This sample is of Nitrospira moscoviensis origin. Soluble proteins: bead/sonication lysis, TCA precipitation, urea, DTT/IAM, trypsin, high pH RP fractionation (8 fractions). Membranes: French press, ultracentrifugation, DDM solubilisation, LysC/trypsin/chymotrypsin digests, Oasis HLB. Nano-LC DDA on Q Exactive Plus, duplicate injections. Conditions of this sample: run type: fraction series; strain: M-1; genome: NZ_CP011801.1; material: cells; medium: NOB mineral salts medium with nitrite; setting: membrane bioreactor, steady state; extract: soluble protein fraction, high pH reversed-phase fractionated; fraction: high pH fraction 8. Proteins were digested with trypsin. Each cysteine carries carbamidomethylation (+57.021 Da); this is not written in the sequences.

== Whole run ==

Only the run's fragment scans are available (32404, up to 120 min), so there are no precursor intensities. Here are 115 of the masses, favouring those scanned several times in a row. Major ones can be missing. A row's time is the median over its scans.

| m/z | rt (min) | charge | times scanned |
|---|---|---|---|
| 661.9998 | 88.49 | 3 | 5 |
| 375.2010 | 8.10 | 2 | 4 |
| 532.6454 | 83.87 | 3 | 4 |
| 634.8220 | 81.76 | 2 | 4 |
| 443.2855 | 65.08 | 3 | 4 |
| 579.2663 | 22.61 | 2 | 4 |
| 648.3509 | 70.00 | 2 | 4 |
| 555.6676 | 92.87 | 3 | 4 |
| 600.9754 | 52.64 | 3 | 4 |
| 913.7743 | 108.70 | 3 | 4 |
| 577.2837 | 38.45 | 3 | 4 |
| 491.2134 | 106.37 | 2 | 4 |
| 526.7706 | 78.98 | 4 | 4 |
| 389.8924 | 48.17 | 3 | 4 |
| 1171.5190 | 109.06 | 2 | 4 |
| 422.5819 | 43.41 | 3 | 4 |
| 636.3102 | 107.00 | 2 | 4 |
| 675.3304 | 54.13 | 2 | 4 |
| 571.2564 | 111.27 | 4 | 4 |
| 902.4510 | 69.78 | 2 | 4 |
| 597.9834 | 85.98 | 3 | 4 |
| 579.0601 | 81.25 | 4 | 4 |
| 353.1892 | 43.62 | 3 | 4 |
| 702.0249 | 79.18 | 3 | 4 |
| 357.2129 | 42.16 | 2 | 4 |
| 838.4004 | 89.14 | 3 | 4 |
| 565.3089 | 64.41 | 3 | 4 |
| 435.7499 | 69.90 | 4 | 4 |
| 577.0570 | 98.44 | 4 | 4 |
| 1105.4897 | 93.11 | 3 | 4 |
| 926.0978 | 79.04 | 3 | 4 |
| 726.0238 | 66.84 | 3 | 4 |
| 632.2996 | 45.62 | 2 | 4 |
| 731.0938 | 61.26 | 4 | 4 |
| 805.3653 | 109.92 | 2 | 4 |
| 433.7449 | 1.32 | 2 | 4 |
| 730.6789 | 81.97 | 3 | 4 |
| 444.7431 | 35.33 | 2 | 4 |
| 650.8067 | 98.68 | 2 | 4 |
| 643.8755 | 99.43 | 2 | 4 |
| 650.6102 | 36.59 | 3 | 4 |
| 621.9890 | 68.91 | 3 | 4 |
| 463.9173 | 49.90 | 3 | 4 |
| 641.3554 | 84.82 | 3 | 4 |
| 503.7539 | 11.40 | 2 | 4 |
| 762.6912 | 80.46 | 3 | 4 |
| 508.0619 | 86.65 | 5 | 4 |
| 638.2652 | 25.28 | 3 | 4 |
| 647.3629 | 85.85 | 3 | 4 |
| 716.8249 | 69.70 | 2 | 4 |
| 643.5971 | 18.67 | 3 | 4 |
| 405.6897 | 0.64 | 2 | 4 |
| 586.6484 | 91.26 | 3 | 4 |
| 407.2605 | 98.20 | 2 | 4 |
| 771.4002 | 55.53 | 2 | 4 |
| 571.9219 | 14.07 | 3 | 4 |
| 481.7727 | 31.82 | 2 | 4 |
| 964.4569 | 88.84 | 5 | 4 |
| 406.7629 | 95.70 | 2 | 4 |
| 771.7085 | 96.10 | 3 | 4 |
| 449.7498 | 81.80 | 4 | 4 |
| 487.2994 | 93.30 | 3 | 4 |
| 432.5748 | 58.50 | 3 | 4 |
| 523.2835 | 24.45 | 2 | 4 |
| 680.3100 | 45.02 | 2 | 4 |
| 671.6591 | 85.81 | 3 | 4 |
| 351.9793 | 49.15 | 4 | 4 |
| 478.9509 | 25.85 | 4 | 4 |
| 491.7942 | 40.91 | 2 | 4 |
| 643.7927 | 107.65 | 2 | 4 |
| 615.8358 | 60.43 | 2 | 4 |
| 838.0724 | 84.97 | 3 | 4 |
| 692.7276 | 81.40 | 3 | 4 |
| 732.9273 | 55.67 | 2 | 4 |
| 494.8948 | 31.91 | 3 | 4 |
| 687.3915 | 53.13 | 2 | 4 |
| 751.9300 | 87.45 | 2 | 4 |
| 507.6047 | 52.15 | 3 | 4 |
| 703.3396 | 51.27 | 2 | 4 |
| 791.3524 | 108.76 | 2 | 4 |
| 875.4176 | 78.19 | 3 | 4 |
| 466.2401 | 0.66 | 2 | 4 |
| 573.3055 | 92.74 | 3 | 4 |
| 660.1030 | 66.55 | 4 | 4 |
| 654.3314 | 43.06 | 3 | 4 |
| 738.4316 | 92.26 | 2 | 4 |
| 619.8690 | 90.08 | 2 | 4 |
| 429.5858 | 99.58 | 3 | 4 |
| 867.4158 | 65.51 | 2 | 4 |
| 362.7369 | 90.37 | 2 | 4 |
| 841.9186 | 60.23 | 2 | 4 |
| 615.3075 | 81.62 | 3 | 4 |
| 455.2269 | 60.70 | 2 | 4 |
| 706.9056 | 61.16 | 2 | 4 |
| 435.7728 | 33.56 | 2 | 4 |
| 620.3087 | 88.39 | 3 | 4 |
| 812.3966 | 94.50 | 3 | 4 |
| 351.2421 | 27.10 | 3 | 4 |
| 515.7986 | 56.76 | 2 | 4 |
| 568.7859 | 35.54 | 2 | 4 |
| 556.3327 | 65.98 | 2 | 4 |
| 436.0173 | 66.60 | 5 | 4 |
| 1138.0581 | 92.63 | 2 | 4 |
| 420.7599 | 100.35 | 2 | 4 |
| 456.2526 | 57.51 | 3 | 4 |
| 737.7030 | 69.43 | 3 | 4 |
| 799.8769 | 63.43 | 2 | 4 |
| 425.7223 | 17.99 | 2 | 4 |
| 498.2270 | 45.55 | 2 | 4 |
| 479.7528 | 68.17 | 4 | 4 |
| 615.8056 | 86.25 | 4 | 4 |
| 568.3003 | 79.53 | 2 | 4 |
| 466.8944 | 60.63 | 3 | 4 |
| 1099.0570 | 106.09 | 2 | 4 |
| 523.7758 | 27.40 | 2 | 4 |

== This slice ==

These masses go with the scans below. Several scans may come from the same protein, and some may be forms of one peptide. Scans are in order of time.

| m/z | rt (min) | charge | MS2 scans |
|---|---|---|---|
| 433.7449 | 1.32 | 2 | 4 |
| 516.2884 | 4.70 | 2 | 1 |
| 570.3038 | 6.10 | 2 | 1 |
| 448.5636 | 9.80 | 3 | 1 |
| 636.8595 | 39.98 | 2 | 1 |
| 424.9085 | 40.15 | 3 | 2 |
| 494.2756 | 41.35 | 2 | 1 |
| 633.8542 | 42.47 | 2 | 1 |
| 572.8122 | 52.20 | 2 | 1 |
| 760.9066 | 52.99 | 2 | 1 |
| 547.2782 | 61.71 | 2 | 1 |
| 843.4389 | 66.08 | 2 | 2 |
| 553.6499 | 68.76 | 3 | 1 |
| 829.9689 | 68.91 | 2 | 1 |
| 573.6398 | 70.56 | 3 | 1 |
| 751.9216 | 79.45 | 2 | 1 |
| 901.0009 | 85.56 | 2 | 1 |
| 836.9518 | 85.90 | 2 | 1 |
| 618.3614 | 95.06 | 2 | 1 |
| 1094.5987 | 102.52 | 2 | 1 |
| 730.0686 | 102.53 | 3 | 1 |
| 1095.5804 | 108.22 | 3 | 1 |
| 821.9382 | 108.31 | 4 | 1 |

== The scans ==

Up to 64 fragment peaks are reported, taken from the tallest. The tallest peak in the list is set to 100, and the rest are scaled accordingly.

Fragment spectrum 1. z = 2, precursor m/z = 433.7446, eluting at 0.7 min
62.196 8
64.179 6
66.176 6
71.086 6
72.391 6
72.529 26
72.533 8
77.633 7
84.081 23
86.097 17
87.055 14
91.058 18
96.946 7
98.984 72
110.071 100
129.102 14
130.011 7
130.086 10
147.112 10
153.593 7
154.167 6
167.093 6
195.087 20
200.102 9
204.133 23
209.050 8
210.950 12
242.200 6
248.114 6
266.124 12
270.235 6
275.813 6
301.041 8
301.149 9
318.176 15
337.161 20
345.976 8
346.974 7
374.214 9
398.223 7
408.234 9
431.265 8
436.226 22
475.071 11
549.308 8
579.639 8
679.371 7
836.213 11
Proposed sequence: HGAAVLNGK, probability 0.99
Explained peaks: 147.112 -> y1+ +K | 204.133 -> y2+ +G | 318.176 -> y3+ +N | 431.265 -> y4+ +L | 195.087 -> b2+ +HG | 266.124 -> b3+ +A | 337.161 -> b4+ +A | 436.226 -> b5+ +V | 549.308 -> b6+ +L | 129.102 -> y1-H2O+ | 130.086 -> y1-NH3+ | 301.149 -> y3-NH3+ | 248.114 -> b3-H2O+ | 167.093 -> a2+ | 408.234 -> a5+ | 200.102 -> int GAA | 84.081 -> immonium K-NH3 | 86.097 -> immonium L/I | 87.055 -> immonium N | 110.071 -> immonium H

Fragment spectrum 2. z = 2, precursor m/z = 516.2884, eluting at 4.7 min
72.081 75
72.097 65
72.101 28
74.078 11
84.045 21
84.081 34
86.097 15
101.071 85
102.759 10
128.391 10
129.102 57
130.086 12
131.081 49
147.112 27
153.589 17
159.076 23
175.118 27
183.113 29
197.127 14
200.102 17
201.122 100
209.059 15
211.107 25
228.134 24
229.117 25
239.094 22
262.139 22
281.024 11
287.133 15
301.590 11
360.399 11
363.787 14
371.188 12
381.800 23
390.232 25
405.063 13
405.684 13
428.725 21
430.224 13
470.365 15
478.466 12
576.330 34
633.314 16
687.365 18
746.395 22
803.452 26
Proposed sequence: EVVQSVKDK, probability 0.99
Explained peaks: 147.112 -> y1+ +K | 262.139 -> y2+ +D | 390.232 -> y3+ +K | 576.330 -> y5+ +SV | 803.452 -> y7+ +VQ | 229.117 -> b2+ +EV | 129.102 -> y1-H2O+ | 130.086 -> y1-NH3+ | 687.365 -> y6-NH3+ | 211.107 -> b2-H2O+ | 201.122 -> a2+ | 430.224 -> int SVKD | 72.081 -> immonium V | 84.045 -> immonium E-H2O | 84.081 -> immonium K-NH3 | 101.071 -> immonium Q

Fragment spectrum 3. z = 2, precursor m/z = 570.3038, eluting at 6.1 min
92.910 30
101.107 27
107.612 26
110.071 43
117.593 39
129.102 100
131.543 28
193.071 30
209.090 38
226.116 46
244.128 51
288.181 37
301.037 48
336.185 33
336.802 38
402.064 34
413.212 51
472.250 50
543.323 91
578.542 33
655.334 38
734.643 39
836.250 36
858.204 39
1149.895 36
Proposed sequence: DKIQEIHEK, probability 0.90
Explained peaks: 413.212 -> y3+ +HEK | 655.334 -> y5+ +EI | 244.128 -> b2+ +DK | 129.102 -> y1-H2O+ | 226.116 -> b2-H2O+ | 101.107 -> immonium K | 110.071 -> immonium H

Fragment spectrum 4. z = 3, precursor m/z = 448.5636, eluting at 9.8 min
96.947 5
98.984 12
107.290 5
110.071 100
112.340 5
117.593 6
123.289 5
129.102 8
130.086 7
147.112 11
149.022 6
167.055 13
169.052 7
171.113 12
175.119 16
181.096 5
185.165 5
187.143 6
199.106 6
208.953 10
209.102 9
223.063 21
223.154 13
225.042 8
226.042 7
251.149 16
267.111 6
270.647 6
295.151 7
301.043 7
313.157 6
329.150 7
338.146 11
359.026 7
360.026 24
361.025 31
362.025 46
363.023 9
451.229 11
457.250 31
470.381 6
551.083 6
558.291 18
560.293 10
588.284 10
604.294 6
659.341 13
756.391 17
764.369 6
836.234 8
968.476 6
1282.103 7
Proposed sequence: HLAEHPTTPANR, probability 0.99
Explained peaks: 175.119 -> y1+ +R | 457.250 -> y4+ +PAN | 558.291 -> y5+ +T | 659.341 -> y6+ +T | 756.391 -> y7+ +P | 251.149 -> b2+ +HL | 451.229 -> b4+ +AE | 588.284 -> b5+ +H | 270.647 -> y5-H2O++ | 223.154 -> a2+ | 560.293 -> a5+ | 338.146 -> int AEH | 110.071 -> immonium H

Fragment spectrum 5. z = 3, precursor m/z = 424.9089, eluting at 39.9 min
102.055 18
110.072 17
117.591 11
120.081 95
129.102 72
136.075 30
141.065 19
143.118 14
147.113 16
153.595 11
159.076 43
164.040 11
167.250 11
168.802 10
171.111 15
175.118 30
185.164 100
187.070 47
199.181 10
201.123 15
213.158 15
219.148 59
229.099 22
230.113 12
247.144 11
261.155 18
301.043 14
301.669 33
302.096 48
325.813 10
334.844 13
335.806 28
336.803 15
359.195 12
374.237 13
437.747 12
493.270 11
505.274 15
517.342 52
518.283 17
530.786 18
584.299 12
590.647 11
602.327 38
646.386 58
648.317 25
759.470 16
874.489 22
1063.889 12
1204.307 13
Proposed sequence: VIGEDLETLRK, probability 0.99
Explained peaks: 147.113 -> y1+ +K | 517.342 -> y4+ +TLR | 646.386 -> y5+ +E | 759.470 -> y6+ +L | 874.489 -> y7+ +D | 437.747 -> y7++ | 530.786 -> y9++ +GE | 213.158 -> b2+ +VI | 129.102 -> y1-H2O+ | 493.270 -> y8-H2O++ | 185.164 -> a2+ | 302.096 -> int GED | 102.055 -> immonium E

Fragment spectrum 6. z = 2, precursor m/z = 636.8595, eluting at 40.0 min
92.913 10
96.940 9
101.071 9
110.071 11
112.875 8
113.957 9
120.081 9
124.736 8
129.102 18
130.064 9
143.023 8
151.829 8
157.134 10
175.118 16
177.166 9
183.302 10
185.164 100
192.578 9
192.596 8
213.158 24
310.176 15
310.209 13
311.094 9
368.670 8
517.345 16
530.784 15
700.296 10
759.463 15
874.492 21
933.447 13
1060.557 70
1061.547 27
The same neutral mass as scan 5, at another charge and at about the same time. Shared peaks include scan 5's b2+, y4+, y6+, y7+ and y9++.
Proposed sequence: VIGEDLETLRK, probability 0.90
Explained peaks: 517.345 -> y4+ | 759.463 -> y6+ +LE | 874.492 -> y7+ +D | 1060.557 -> y9+ +GE | 530.784 -> y9++ | 213.158 -> b2+ +VI | 129.102 -> y1-H2O+ | 185.164 -> a2+

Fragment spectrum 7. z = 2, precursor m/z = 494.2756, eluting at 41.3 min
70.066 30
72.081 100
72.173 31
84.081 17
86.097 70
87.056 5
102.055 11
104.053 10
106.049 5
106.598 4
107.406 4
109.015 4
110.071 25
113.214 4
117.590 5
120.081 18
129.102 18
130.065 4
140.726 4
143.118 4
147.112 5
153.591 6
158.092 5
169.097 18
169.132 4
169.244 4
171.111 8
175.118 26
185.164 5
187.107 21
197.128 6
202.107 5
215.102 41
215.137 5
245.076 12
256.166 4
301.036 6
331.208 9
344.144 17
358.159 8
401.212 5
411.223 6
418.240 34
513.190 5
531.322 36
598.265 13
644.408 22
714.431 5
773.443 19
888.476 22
Proposed sequence: VDELLSGVR, probability 0.99
Explained peaks: 175.118 -> y1+ +R | 331.208 -> y3+ +GV | 418.240 -> y4+ +S | 531.322 -> y5+ +L | 644.408 -> y6+ +L | 773.443 -> y7+ +E | 888.476 -> y8+ +D | 215.102 -> b2+ +VD | 344.144 -> b3+ +E | 158.092 -> y1-NH3+ | 401.212 -> y4-NH3+ | 187.107 -> a2+ | 245.076 -> int DE | 358.159 -> int DEL | 72.081 -> immonium V | 86.097 -> immonium L/I | 102.055 -> immonium E

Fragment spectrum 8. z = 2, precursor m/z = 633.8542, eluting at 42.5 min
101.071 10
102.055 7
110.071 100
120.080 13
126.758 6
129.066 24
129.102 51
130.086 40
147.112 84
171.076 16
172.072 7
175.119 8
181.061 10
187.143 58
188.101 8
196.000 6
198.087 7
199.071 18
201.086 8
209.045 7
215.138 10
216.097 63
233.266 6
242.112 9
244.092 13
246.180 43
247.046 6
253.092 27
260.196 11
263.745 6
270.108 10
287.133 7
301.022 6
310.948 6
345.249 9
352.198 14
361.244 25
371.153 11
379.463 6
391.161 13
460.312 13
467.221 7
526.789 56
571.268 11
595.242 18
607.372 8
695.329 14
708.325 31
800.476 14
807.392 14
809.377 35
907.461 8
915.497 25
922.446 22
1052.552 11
Proposed sequence: TLHDVENIVVK, probability 0.99
Explained peaks: 147.112 -> y1+ +K | 246.180 -> y2+ +V | 345.249 -> y3+ +V | 800.476 -> y7+ | 915.497 -> y8+ +D | 526.789 -> y9++ +H | 215.138 -> b2+ +TL | 352.198 -> b3+ +H | 467.221 -> b4+ +D | 695.329 -> b6+ +VE | 809.377 -> b7+ +N | 922.446 -> b8+ +I | 129.102 -> y1-H2O+ | 130.086 -> y1-NH3+ | 187.143 -> a2+ | 216.097 -> int EN-CO | 244.092 -> int EN | 253.092 -> int HD | 102.055 -> immonium E | 110.071 -> immonium H

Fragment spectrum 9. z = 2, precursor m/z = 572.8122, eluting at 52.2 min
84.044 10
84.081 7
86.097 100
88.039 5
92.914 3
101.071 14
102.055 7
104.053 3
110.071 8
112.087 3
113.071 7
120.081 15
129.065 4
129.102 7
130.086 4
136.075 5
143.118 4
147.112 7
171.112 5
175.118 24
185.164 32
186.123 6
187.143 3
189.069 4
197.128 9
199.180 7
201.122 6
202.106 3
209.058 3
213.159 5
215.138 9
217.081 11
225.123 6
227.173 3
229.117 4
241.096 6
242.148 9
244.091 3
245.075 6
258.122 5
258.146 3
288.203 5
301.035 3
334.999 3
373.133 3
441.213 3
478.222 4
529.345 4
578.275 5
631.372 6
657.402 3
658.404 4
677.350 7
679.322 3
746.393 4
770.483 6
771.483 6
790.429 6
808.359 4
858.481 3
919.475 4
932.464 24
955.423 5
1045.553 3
Compared with scan 6, this peptide measures about 128.09 Da lighter. The peaks in common include that scan's b2+. Moved by the same mass: scan 6's y6+ to 631.372 (y5+ here), y7+ to 746.393 (y6+ here), y9+ to 932.464 (y8+ here).
Proposed sequence: VIGEDLETLR, probability 0.99
Explained peaks: 175.118 -> y1+ +R | 288.203 -> y2+ +L | 631.372 -> y5+ +LET | 746.393 -> y6+ +D | 932.464 -> y8+ +GE | 1045.553 -> y9+ +I | 213.159 -> b2+ +VI | 185.164 -> a2+ | 143.118 -> int IG-CO | 171.112 -> int IG | 187.143 -> int TL-CO | 197.128 -> int TL-H2O | 201.122 -> int DL-CO | 215.138 -> int TL | 229.117 -> int DL | 84.044 -> immonium E-H2O | 86.097 -> immonium L/I | 88.039 -> immonium D | 102.055 -> immonium E | 112.087 -> immonium R-NH3
Likely interfering peptide: DEQLQQLIR [z=2] - 245.075 -> b2+ | 373.133 -> b3+ | 529.345 -> y4+ | 657.402 -> y5+ | 770.483 -> y6+

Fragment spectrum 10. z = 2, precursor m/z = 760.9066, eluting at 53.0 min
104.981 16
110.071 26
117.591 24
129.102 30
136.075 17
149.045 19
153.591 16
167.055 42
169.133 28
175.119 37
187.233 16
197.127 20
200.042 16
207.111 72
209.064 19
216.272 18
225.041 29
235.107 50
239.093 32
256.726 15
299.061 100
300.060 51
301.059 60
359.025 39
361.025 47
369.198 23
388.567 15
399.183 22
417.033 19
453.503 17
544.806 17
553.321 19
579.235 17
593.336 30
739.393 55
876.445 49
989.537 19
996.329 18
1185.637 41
Proposed sequence: AYTPVLHWALGHR, probability 0.99
Explained peaks: 175.119 -> y1+ +R | 369.198 -> y3+ +GH | 553.321 -> y5+ +AL | 739.393 -> y6+ +W | 876.445 -> y7+ +H | 989.537 -> y8+ +L | 544.806 -> y9++ +V | 593.336 -> y10++ +P | 235.107 -> b2+ +AY | 207.111 -> a2+ | 110.071 -> immonium H | 136.075 -> immonium Y

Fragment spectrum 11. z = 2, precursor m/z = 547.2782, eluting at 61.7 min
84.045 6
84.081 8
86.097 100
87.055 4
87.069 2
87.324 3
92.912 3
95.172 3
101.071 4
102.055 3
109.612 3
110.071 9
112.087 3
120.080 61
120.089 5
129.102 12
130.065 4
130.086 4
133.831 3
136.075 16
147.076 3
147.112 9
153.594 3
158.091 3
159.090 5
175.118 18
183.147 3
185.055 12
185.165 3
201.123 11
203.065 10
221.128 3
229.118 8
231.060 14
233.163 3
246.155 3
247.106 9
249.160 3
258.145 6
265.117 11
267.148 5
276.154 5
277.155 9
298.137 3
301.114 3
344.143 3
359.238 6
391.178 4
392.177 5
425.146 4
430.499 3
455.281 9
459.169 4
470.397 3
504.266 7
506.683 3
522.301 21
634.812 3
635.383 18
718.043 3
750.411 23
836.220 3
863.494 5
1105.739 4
Proposed sequence: DDIDIYLAR, probability 0.99
Explained peaks: 175.118 -> y1+ +R | 246.155 -> y2+ +A | 359.238 -> y3+ +L | 522.301 -> y4+ +Y | 635.383 -> y5+ +I | 750.411 -> y6+ +D | 863.494 -> y7+ +I | 231.060 -> b2+ +DD | 344.143 -> b3+ +I | 459.169 -> b4+ +D | 158.091 -> y1-NH3+ | 203.065 -> a2+ | 201.123 -> int DI-CO | 229.118 -> int DI | 249.160 -> int IY-CO | 277.155 -> int IY | 392.177 -> int DIY | 86.097 -> immonium L/I | 112.087 -> immonium R-NH3 | 136.075 -> immonium Y

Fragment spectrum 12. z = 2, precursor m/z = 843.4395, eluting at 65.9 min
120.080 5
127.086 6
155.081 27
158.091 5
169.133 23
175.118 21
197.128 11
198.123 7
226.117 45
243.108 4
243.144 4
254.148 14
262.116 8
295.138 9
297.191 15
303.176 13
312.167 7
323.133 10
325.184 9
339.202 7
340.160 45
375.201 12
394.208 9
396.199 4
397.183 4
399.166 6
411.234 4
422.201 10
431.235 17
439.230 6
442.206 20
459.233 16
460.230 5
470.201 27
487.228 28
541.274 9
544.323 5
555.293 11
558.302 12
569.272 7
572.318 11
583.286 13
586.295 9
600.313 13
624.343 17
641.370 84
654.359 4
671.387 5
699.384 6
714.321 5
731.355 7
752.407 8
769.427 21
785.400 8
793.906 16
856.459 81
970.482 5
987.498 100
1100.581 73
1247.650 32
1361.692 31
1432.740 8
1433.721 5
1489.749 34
Proposed sequence: VPGANFLMSQPIQQR, probability 0.99
Explained peaks: 175.118 -> y1+ +R | 303.176 -> y2+ +Q | 431.235 -> y3+ +Q | 544.323 -> y4+ +I | 641.370 -> y5+ +P | 769.427 -> y6+ +Q | 856.459 -> y7+ +S | 987.498 -> y8+ +M | 1100.581 -> y9+ +L | 1247.650 -> y10+ +F | 1361.692 -> y11+ +N | 1432.740 -> y12+ +A | 1489.749 -> y13+ +G | 793.906 -> y14++ +P | 197.128 -> b2+ +VP | 254.148 -> b3+ +G | 325.184 -> b4+ +A | 439.230 -> b5+ +N | 586.295 -> b6+ +F | 699.384 -> b7+ +L | 158.091 -> y1-NH3+ | 752.407 -> y6-NH3+ | 970.482 -> y8-NH3+ | 785.400 -> y14-NH3++ | 422.201 -> b5-NH3+ | 569.272 -> b6-NH3+ | 169.133 -> a2+ | 297.191 -> a4+ | 411.234 -> a5+ | 558.302 -> a6+ | 671.387 -> a7+ | 127.086 -> int PG-CO | 155.081 -> int PG | 198.123 -> int QP-CO | 226.117 -> int QP | 243.108 -> int GAN | 262.116 -> int NF | 339.202 -> int QPI | 340.160 -> int PGAN | 375.201 -> int NFL | 487.228 -> int PGANF | 600.313 -> int PGANFL | 120.080 -> immonium F

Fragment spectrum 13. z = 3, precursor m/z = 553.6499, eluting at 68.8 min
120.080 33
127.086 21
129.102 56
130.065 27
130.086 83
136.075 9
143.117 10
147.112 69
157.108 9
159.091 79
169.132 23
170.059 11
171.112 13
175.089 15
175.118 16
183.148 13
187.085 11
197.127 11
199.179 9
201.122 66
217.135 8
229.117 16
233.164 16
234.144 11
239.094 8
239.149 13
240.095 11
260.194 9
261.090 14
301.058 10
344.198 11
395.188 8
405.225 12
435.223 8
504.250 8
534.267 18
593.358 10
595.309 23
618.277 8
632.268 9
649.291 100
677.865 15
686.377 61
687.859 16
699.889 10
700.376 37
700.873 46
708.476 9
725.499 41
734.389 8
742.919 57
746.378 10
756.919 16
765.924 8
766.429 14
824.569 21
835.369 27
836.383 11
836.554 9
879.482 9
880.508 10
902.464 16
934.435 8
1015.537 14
Proposed sequence: RTFEDWVVRPLLK, probability 0.99
Explained peaks: 147.112 -> y1+ +K | 260.194 -> y2+ +L | 725.499 -> y6+ | 824.569 -> y7+ +V | 405.225 -> b3+ +RTF | 534.267 -> b4+ +E | 649.291 -> b5+ +D | 835.369 -> b6+ +W | 934.435 -> b7+ +V | 595.309 -> b9++ +VR | 700.376 -> b11++ +PL | 756.919 -> b12++ +L | 129.102 -> y1-H2O+ | 130.086 -> y1-NH3+ | 708.476 -> y6-NH3+ | 742.919 -> y12-H2O++ | 632.268 -> b5-NH3+ | 120.080 -> immonium F | 159.091 -> immonium W | 700.873 -> b11++ iso1

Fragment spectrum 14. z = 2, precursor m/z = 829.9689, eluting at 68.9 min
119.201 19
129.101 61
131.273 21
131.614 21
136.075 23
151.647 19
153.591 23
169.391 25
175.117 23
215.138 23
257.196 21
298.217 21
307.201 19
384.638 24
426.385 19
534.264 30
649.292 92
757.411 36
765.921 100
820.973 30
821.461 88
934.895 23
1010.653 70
Proposed sequence: RTFEDWVVRPLLK, probability 0.60 / another sequence or form, probability 0.40
Explained peaks: 1010.653 -> y8+ | 534.264 -> b4+ | 649.292 -> b5+ +D | 129.101 -> y1-H2O+ | 820.973 -> precursor-H2O++ | 821.461 -> precursor-NH3++

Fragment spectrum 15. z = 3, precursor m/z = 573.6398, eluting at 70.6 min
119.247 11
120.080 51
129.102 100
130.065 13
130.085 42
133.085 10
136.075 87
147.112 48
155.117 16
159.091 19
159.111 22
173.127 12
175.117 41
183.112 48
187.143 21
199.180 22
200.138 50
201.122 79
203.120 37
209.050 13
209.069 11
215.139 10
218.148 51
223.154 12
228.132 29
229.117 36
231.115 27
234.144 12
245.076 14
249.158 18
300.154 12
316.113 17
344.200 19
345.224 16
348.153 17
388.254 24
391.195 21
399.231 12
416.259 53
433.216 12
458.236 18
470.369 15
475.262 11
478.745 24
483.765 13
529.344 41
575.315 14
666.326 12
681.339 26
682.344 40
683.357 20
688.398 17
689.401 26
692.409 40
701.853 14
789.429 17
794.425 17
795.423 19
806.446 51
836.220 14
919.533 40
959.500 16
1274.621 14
Proposed sequence: KYDLALHDVFEAVAK, probability 0.90
Explained peaks: 147.112 -> y1+ +K | 218.148 -> y2+ +A | 159.111 -> y3++ +V | 388.254 -> y4+ +A | 478.745 -> b8++ | 666.326 -> b11++ +VFE | 701.853 -> b12++ +A | 129.102 -> y1-H2O+ | 130.085 -> y1-NH3+ | 200.138 -> y2-H2O+ | 201.122 -> y2-NH3+ | 300.154 -> int DLA | 348.153 -> int FEA | 120.080 -> immonium F | 136.075 -> immonium Y

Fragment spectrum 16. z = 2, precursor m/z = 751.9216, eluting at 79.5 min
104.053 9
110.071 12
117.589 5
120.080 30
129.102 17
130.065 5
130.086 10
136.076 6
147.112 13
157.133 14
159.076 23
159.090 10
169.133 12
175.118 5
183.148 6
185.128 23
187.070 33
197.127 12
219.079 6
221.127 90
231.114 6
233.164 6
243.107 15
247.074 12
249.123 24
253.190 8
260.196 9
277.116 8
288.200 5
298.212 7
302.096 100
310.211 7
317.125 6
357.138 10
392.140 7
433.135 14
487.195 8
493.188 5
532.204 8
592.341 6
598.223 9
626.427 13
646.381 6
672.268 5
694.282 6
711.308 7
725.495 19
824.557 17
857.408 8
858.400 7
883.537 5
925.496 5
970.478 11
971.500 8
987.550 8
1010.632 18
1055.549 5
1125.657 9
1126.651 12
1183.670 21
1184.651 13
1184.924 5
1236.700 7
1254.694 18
Compared with scan 13, this peptide measures about 156.10 Da lighter. Shared peaks include that scan's y1+, y2+, y6+ and y7+. Moved by the same mass: that scan's b3+ to 249.123 (b2+ here), b5+ to 493.188 (b4+ here).
Proposed sequence: TFEDWVVRPLLK, probability 0.99
Explained peaks: 147.112 -> y1+ +K | 260.196 -> y2+ +L | 626.427 -> y5+ +RPL | 725.495 -> y6+ +V | 824.557 -> y7+ +V | 1010.632 -> y8+ +W | 1125.657 -> y9+ +D | 1254.694 -> y10+ +E | 249.123 -> b2+ +TF | 493.188 -> b4+ +ED | 129.102 -> y1-H2O+ | 130.086 -> y1-NH3+ | 1236.700 -> y10-H2O+ | 231.114 -> b2-H2O+ | 221.127 -> a2+ | 392.140 -> int FED | 120.080 -> immonium F | 159.090 -> immonium W | 1126.651 -> y9+ iso1
Likely interfering peptide: LAILTECVGLPVNQVTELRK [z=3] - 185.128 -> b2+ | 298.212 -> b3+ | 646.381 -> y5+ | 987.550 -> y8+ | 1183.670 -> y10+

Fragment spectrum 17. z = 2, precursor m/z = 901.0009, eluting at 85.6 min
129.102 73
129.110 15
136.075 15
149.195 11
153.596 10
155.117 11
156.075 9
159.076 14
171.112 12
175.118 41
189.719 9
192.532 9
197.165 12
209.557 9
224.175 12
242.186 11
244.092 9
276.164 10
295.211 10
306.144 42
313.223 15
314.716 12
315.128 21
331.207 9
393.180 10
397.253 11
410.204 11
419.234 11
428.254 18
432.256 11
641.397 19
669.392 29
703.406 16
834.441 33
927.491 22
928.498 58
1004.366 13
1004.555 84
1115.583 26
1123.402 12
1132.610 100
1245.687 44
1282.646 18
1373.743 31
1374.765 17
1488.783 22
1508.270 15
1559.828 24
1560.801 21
Proposed sequence: KLADQIQGIMTGITGVR, probability 0.99
Explained peaks: 175.118 -> y1+ +R | 331.207 -> y3+ +GV | 432.256 -> y4+ +T | 703.406 -> y7+ +TGI | 834.441 -> y8+ +M | 1004.555 -> y10+ +GI | 1132.610 -> y11+ +Q | 1245.687 -> y12+ +I | 1373.743 -> y13+ +Q | 1488.783 -> y14+ +D | 1559.828 -> y15+ +A | 242.186 -> b2+ +KL | 313.223 -> b3+ +A | 428.254 -> b4+ +D | 669.392 -> b6+ +QI | 1115.583 -> y11-NH3+ | 224.175 -> b2-H2O+ | 295.211 -> b3-H2O+ | 641.397 -> a6+ | 159.076 -> int TG | 171.112 -> int GI | 244.092 -> int DQ | 315.128 -> int ADQ

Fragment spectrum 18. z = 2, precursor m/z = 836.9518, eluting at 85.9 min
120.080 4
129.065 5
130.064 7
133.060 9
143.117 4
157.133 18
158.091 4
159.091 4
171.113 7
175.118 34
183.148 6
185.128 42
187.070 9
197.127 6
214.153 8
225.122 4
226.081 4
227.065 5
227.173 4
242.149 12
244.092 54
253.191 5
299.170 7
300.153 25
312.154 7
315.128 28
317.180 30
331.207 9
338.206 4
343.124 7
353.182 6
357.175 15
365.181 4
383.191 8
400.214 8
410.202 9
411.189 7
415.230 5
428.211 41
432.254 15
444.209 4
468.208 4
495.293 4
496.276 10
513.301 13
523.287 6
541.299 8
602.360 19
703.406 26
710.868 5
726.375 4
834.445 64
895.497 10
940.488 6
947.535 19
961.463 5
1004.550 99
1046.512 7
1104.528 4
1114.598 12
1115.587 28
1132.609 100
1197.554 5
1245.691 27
Relative to scan 17, this peptide measures about 128.10 Da lighter. Recurring here: scan 17's y1+, y3+, y4+, y7+, y8+, y10+, y11+ and y12+. Moved by the same mass: scan 17's b3+ to 185.128 (b2+ here), b4+ to 300.153 (b3+ here), b6+ to 541.299 (b5+ here).
Proposed sequence: LADQIQGIMTGITGVR, probability 0.99
Explained peaks: 175.118 -> y1+ +R | 331.207 -> y3+ +GV | 432.254 -> y4+ +T | 602.360 -> y6+ +GI | 703.406 -> y7+ +T | 834.445 -> y8+ +M | 947.535 -> y9+ +I | 1004.550 -> y10+ +G | 1132.609 -> y11+ +Q | 1245.691 -> y12+ +I | 185.128 -> b2+ +LA | 300.153 -> b3+ +D | 428.211 -> b4+ +Q | 541.299 -> b5+ +I | 726.375 -> b7+ +QG | 158.091 -> y1-NH3+ | 415.230 -> y4-NH3+ | 1114.598 -> y11-H2O+ | 1115.587 -> y11-NH3+ | 410.202 -> b4-H2O+ | 411.189 -> b4-NH3+ | 523.287 -> b5-H2O+ | 157.133 -> a2+ | 400.214 -> a4+ | 513.301 -> a5+ | 143.117 -> int GI-CO | 171.113 -> int GI | 187.070 -> int AD | 214.153 -> int QI-CO | 242.149 -> int QI | 244.092 -> int DQ | 299.170 -> int IQG | 315.128 -> int ADQ | 357.175 -> int DQI

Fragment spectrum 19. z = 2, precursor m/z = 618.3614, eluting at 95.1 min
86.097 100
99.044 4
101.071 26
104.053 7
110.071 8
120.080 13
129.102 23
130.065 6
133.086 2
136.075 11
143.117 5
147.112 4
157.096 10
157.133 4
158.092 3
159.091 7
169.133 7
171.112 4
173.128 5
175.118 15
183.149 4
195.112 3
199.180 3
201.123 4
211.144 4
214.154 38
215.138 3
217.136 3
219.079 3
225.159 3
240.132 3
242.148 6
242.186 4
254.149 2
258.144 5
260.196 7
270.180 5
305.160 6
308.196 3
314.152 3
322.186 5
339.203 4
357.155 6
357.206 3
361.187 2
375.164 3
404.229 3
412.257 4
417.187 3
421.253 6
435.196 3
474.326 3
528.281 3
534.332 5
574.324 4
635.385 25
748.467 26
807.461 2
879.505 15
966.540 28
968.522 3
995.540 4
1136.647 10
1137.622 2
Proposed sequence: VGLSMITLVFR, probability 0.99
Explained peaks: 175.118 -> y1+ +R | 322.186 -> y2+ +F | 421.253 -> y3+ +V | 534.332 -> y4+ +L | 635.385 -> y5+ +T | 748.467 -> y6+ +I | 879.505 -> y7+ +M | 966.540 -> y8+ +S | 1136.647 -> y10+ +GL | 157.096 -> b2+ +VG | 270.180 -> b3+ +L | 158.092 -> y1-NH3+ | 305.160 -> y2-NH3+ | 404.229 -> y3-NH3+ | 339.203 -> b4-H2O+ | 129.102 -> a2+ | 242.186 -> a3+ | 143.117 -> int GL-CO | 171.112 -> int GL | 173.128 -> int LS-CO | 201.123 -> int LS | 215.138 -> int IT | 219.079 -> int SM | 240.132 -> int GLS-H2O | 258.144 -> int GLS | 86.097 -> immonium L/I | 104.053 -> immonium M | 120.080 -> immonium F

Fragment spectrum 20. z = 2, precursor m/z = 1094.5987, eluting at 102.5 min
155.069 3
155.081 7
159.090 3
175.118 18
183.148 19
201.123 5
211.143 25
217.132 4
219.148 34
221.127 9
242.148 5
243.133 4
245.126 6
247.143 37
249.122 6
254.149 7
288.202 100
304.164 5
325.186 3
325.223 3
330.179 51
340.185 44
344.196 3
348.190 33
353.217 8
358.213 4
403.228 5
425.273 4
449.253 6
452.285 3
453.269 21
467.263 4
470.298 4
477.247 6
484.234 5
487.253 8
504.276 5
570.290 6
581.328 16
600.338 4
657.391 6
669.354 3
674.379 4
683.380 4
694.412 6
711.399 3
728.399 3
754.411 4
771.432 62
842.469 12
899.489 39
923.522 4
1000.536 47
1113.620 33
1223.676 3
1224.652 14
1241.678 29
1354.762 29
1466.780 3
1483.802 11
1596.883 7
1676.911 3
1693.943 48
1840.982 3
Proposed sequence: FVTFPLELQLTGAPGLTDIR, probability 0.99
Explained peaks: 175.118 -> y1+ +R | 288.202 -> y2+ +I | 403.228 -> y3+ +D | 504.276 -> y4+ +T | 674.379 -> y6+ +GL | 771.432 -> y7+ +P | 842.469 -> y8+ +A | 899.489 -> y9+ +G | 1000.536 -> y10+ +T | 1113.620 -> y11+ +L | 1241.678 -> y12+ +Q | 1354.762 -> y13+ +L | 1483.802 -> y14+ +E | 1596.883 -> y15+ +L | 1693.943 -> y16+ +P | 247.143 -> b2+ +FV | 348.190 -> b3+ +T | 487.253 -> y4-NH3+ | 754.411 -> y7-NH3+ | 1223.676 -> y12-H2O+ | 1224.652 -> y12-NH3+ | 1466.780 -> y14-NH3+ | 1676.911 -> y16-NH3+ | 330.179 -> b3-H2O+ | 477.247 -> b4-H2O+ | 219.148 -> a2+ | 155.081 -> int PG | 183.148 -> int PL-CO | 201.123 -> int VT | 211.143 -> int PL | 217.132 -> int FP-CO | 221.127 -> int TF-CO | 242.148 -> int LQ | 243.133 -> int LE | 245.126 -> int FP | 249.122 -> int TF | 340.185 -> int PLE | 358.213 -> int FPL | 453.269 -> int PLEL | 484.234 -> int PGLTD | 581.328 -> int PLELQ | 694.412 -> int PLELQL

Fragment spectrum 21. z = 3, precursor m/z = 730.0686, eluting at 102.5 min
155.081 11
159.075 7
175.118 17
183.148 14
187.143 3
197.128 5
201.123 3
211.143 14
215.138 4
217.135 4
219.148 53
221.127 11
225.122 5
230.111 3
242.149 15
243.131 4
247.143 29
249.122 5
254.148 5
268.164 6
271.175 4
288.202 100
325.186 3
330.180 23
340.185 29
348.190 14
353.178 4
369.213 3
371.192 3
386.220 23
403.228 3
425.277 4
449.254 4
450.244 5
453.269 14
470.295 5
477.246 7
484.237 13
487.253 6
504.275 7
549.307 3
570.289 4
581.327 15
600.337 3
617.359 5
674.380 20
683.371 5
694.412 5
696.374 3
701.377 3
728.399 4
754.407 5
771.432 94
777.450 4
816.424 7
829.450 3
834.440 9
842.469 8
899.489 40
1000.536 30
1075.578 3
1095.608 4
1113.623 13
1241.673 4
Same neutral mass as scan 20, at another charge and at about the same time. Recurring here: scan 20's y4+, y6+, y7+, y8+, y9+, y10+, y11+ and y12+.
Proposed sequence: FVTFPLELQLTGAPGLTDIR, probability 0.99
Explained peaks: 175.118 -> y1+ +R | 288.202 -> y2+ +I | 403.228 -> y3+ +D | 504.275 -> y4+ +T | 617.359 -> y5+ +L | 674.380 -> y6+ +G | 771.432 -> y7+ +P | 386.220 -> y7++ | 842.469 -> y8+ +A | 899.489 -> y9+ +G | 450.244 -> y9++ | 1000.536 -> y10+ +T | 1113.623 -> y11+ +L | 1241.673 -> y12+ +Q | 247.143 -> b2+ +FV | 348.190 -> b3+ +T | 834.440 -> b7+ | 1075.578 -> b9+ +LQ | 271.175 -> y2-NH3+ | 487.253 -> y4-NH3+ | 600.337 -> y5-NH3+ | 754.407 -> y7-NH3+ | 1095.608 -> y11-H2O+ | 330.180 -> b3-H2O+ | 477.246 -> b4-H2O+ | 816.424 -> b7-H2O+ | 219.148 -> a2+ | 155.081 -> int PG | 159.075 -> int TG | 183.148 -> int PL-CO | 187.143 -> int LT-CO | 197.128 -> int LT-H2O | 201.123 -> int VT | 211.143 -> int PL | 215.138 -> int LT | 221.127 -> int TF-CO | 225.122 -> int LE-H2O | 230.111 -> int TGA | 242.149 -> int LQ | 243.131 -> int LE | 249.122 -> int TF | 268.164 -> int PGL | 340.185 -> int PLE | 353.178 -> int ELQ-H2O | 369.213 -> int PGLT | 371.192 -> int ELQ | 453.269 -> int PLEL | 484.237 -> int PGLTD | 581.327 -> int PLELQ | 694.412 -> int PLELQL

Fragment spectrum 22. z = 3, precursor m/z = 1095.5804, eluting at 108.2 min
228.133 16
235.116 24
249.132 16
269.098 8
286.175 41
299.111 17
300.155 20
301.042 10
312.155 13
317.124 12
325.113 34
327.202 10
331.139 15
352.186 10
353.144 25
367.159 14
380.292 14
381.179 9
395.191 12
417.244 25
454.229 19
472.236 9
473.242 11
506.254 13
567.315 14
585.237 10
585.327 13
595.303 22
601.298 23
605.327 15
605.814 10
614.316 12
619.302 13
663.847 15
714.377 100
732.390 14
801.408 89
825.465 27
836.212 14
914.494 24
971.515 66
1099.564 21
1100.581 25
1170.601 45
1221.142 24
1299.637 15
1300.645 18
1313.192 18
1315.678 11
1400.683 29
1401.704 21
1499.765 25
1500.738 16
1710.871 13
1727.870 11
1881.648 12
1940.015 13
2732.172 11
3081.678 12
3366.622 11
Proposed sequence: TIAIDAFPDVTTVLVQ[Deamidated]VVTEAQGLSPAEIER picked at isotope +1, probability 0.80 / TIAIDAFPDVTTVLVQVVTEAQGLSPAEIER picked at isotope +2, probability 0.10
Deamidation and a 13C precursor both add about 1 Da.
Explained peaks, assuming the first: 417.244 -> y3+ +IER | 714.377 -> y6+ +PAE | 801.408 -> y7+ +S | 914.494 -> y8+ +L | 971.515 -> y9+ +G | 1099.564 -> y10+ +Q | 1170.601 -> y11+ +A | 1299.637 -> y12+ +E | 1400.683 -> y13+ +T | 1499.765 -> y14+ +V | 1727.870 -> y16+ +Q[Deamidated]V | 1940.015 -> y18+ +LV | 286.175 -> b3+ +TIA | 585.327 -> b6+ +IDA | 732.390 -> b7+ +F | 300.155 -> y5-H2O++ | 1710.871 -> y16-NH3+ | 567.315 -> b6-H2O+ | 312.155 -> int PDV | 1300.645 -> y12+ iso1

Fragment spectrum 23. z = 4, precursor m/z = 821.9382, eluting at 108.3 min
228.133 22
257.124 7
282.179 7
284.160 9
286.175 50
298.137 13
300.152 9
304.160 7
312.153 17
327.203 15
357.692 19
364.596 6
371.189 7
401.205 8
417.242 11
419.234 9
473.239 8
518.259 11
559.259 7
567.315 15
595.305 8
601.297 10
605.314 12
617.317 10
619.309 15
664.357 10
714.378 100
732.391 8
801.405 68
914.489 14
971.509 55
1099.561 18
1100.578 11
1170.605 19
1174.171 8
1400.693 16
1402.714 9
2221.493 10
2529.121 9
Proposed sequence: TIAIDAFPDVTTVLVQVVTEAQGLSPAEIER picked at isotope +2, probability 0.85 / TIAIDAFPDVTTVLVQ[Deamidated]VVTEAQGLSPAEIER picked at isotope +1, probability 0.05
Deamidation and a 13C precursor both add about 1 Da.
Explained peaks, assuming the first: 304.160 -> y2+ +ER | 417.242 -> y3+ +I | 617.317 -> y5+ +AE | 714.378 -> y6+ +P | 357.692 -> y6++ | 801.405 -> y7+ +S | 401.205 -> y7++ | 914.489 -> y8+ +L | 971.509 -> y9+ +G | 1099.561 -> y10+ +Q | 1170.605 -> y11+ +A | 1400.693 -> y13+ +TE | 286.175 -> b3+ +TIA | 732.391 -> b7+ | 567.315 -> b6-H2O+ | 228.133 -> int VQ | 257.124 -> int AQG | 298.137 -> int PAE | 300.152 -> int AID | 312.153 -> int PDV | 327.203 -> int VQV | 371.189 -> int AIDA

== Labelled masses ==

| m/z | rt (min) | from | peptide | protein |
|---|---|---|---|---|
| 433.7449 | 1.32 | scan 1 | HGAAVLNGK | czcA |
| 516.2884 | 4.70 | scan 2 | EVVQSVKDK | czcA |
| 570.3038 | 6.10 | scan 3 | DKIQEIHEK | czcA |
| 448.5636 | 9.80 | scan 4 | HLAEHPTTPANR | czcA |
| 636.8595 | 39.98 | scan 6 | VIGEDLETLRK | czcA |
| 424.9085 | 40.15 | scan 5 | VIGEDLETLRK | czcA |
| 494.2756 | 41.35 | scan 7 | VDELLSGVR | czcA |
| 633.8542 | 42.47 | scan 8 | TLHDVENIVVK | czcA |
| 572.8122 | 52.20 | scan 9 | VIGEDLETLR | czcA |
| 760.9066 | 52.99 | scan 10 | AYTPVLHWALGHR | czcA |
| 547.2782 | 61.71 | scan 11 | DDIDIYLAR | czcA |
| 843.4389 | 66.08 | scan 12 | VPGANFLMSQPIQQR | czcA |
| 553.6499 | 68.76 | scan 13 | RTFEDWVVRPLLK | czcA |
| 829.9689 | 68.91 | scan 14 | RTFEDWVVRPLLK (uncertain) | czcA, if the peptide is right |
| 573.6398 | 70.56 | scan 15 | KYDLALHDVFEAVAK | czcA |
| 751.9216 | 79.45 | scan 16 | TFEDWVVRPLLK | czcA |
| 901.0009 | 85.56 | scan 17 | KLADQIQGIMTGITGVR | czcA |
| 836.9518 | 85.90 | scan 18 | LADQIQGIMTGITGVR | czcA |
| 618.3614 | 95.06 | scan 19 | VGLSMITLVFR | czcA |
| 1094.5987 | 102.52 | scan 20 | FVTFPLELQLTGAPGLTDIR | czcA |
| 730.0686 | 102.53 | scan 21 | FVTFPLELQLTGAPGLTDIR | czcA |
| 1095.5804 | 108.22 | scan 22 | TIAIDAFPDVTTVLVQ[Deamidated]VVTEAQGLSPAEIER picked at isotope +1 (uncertain) | czcA |
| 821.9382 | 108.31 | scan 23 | TIAIDAFPDVTTVLVQVVTEAQGLSPAEIER picked at isotope +2 | czcA |

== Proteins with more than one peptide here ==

- Scans 1, 2, 3, 4, 5, 6, 7, 8, 9, 10, 11, 12, 13, 15, 16, 17, 18, 19, 20, 21, 22 and 23: 19 peptides of Cation efflux system protein CzcA (czcA, A0A0K2GDU9). These scans cover residues 32-82, 87-106, 164-176, 205-219, 246-256, 279-287, 305-320, 425-436, 523-535, 655-678 and 685-711 of its 1055 residues. Scan 14 may belong here too.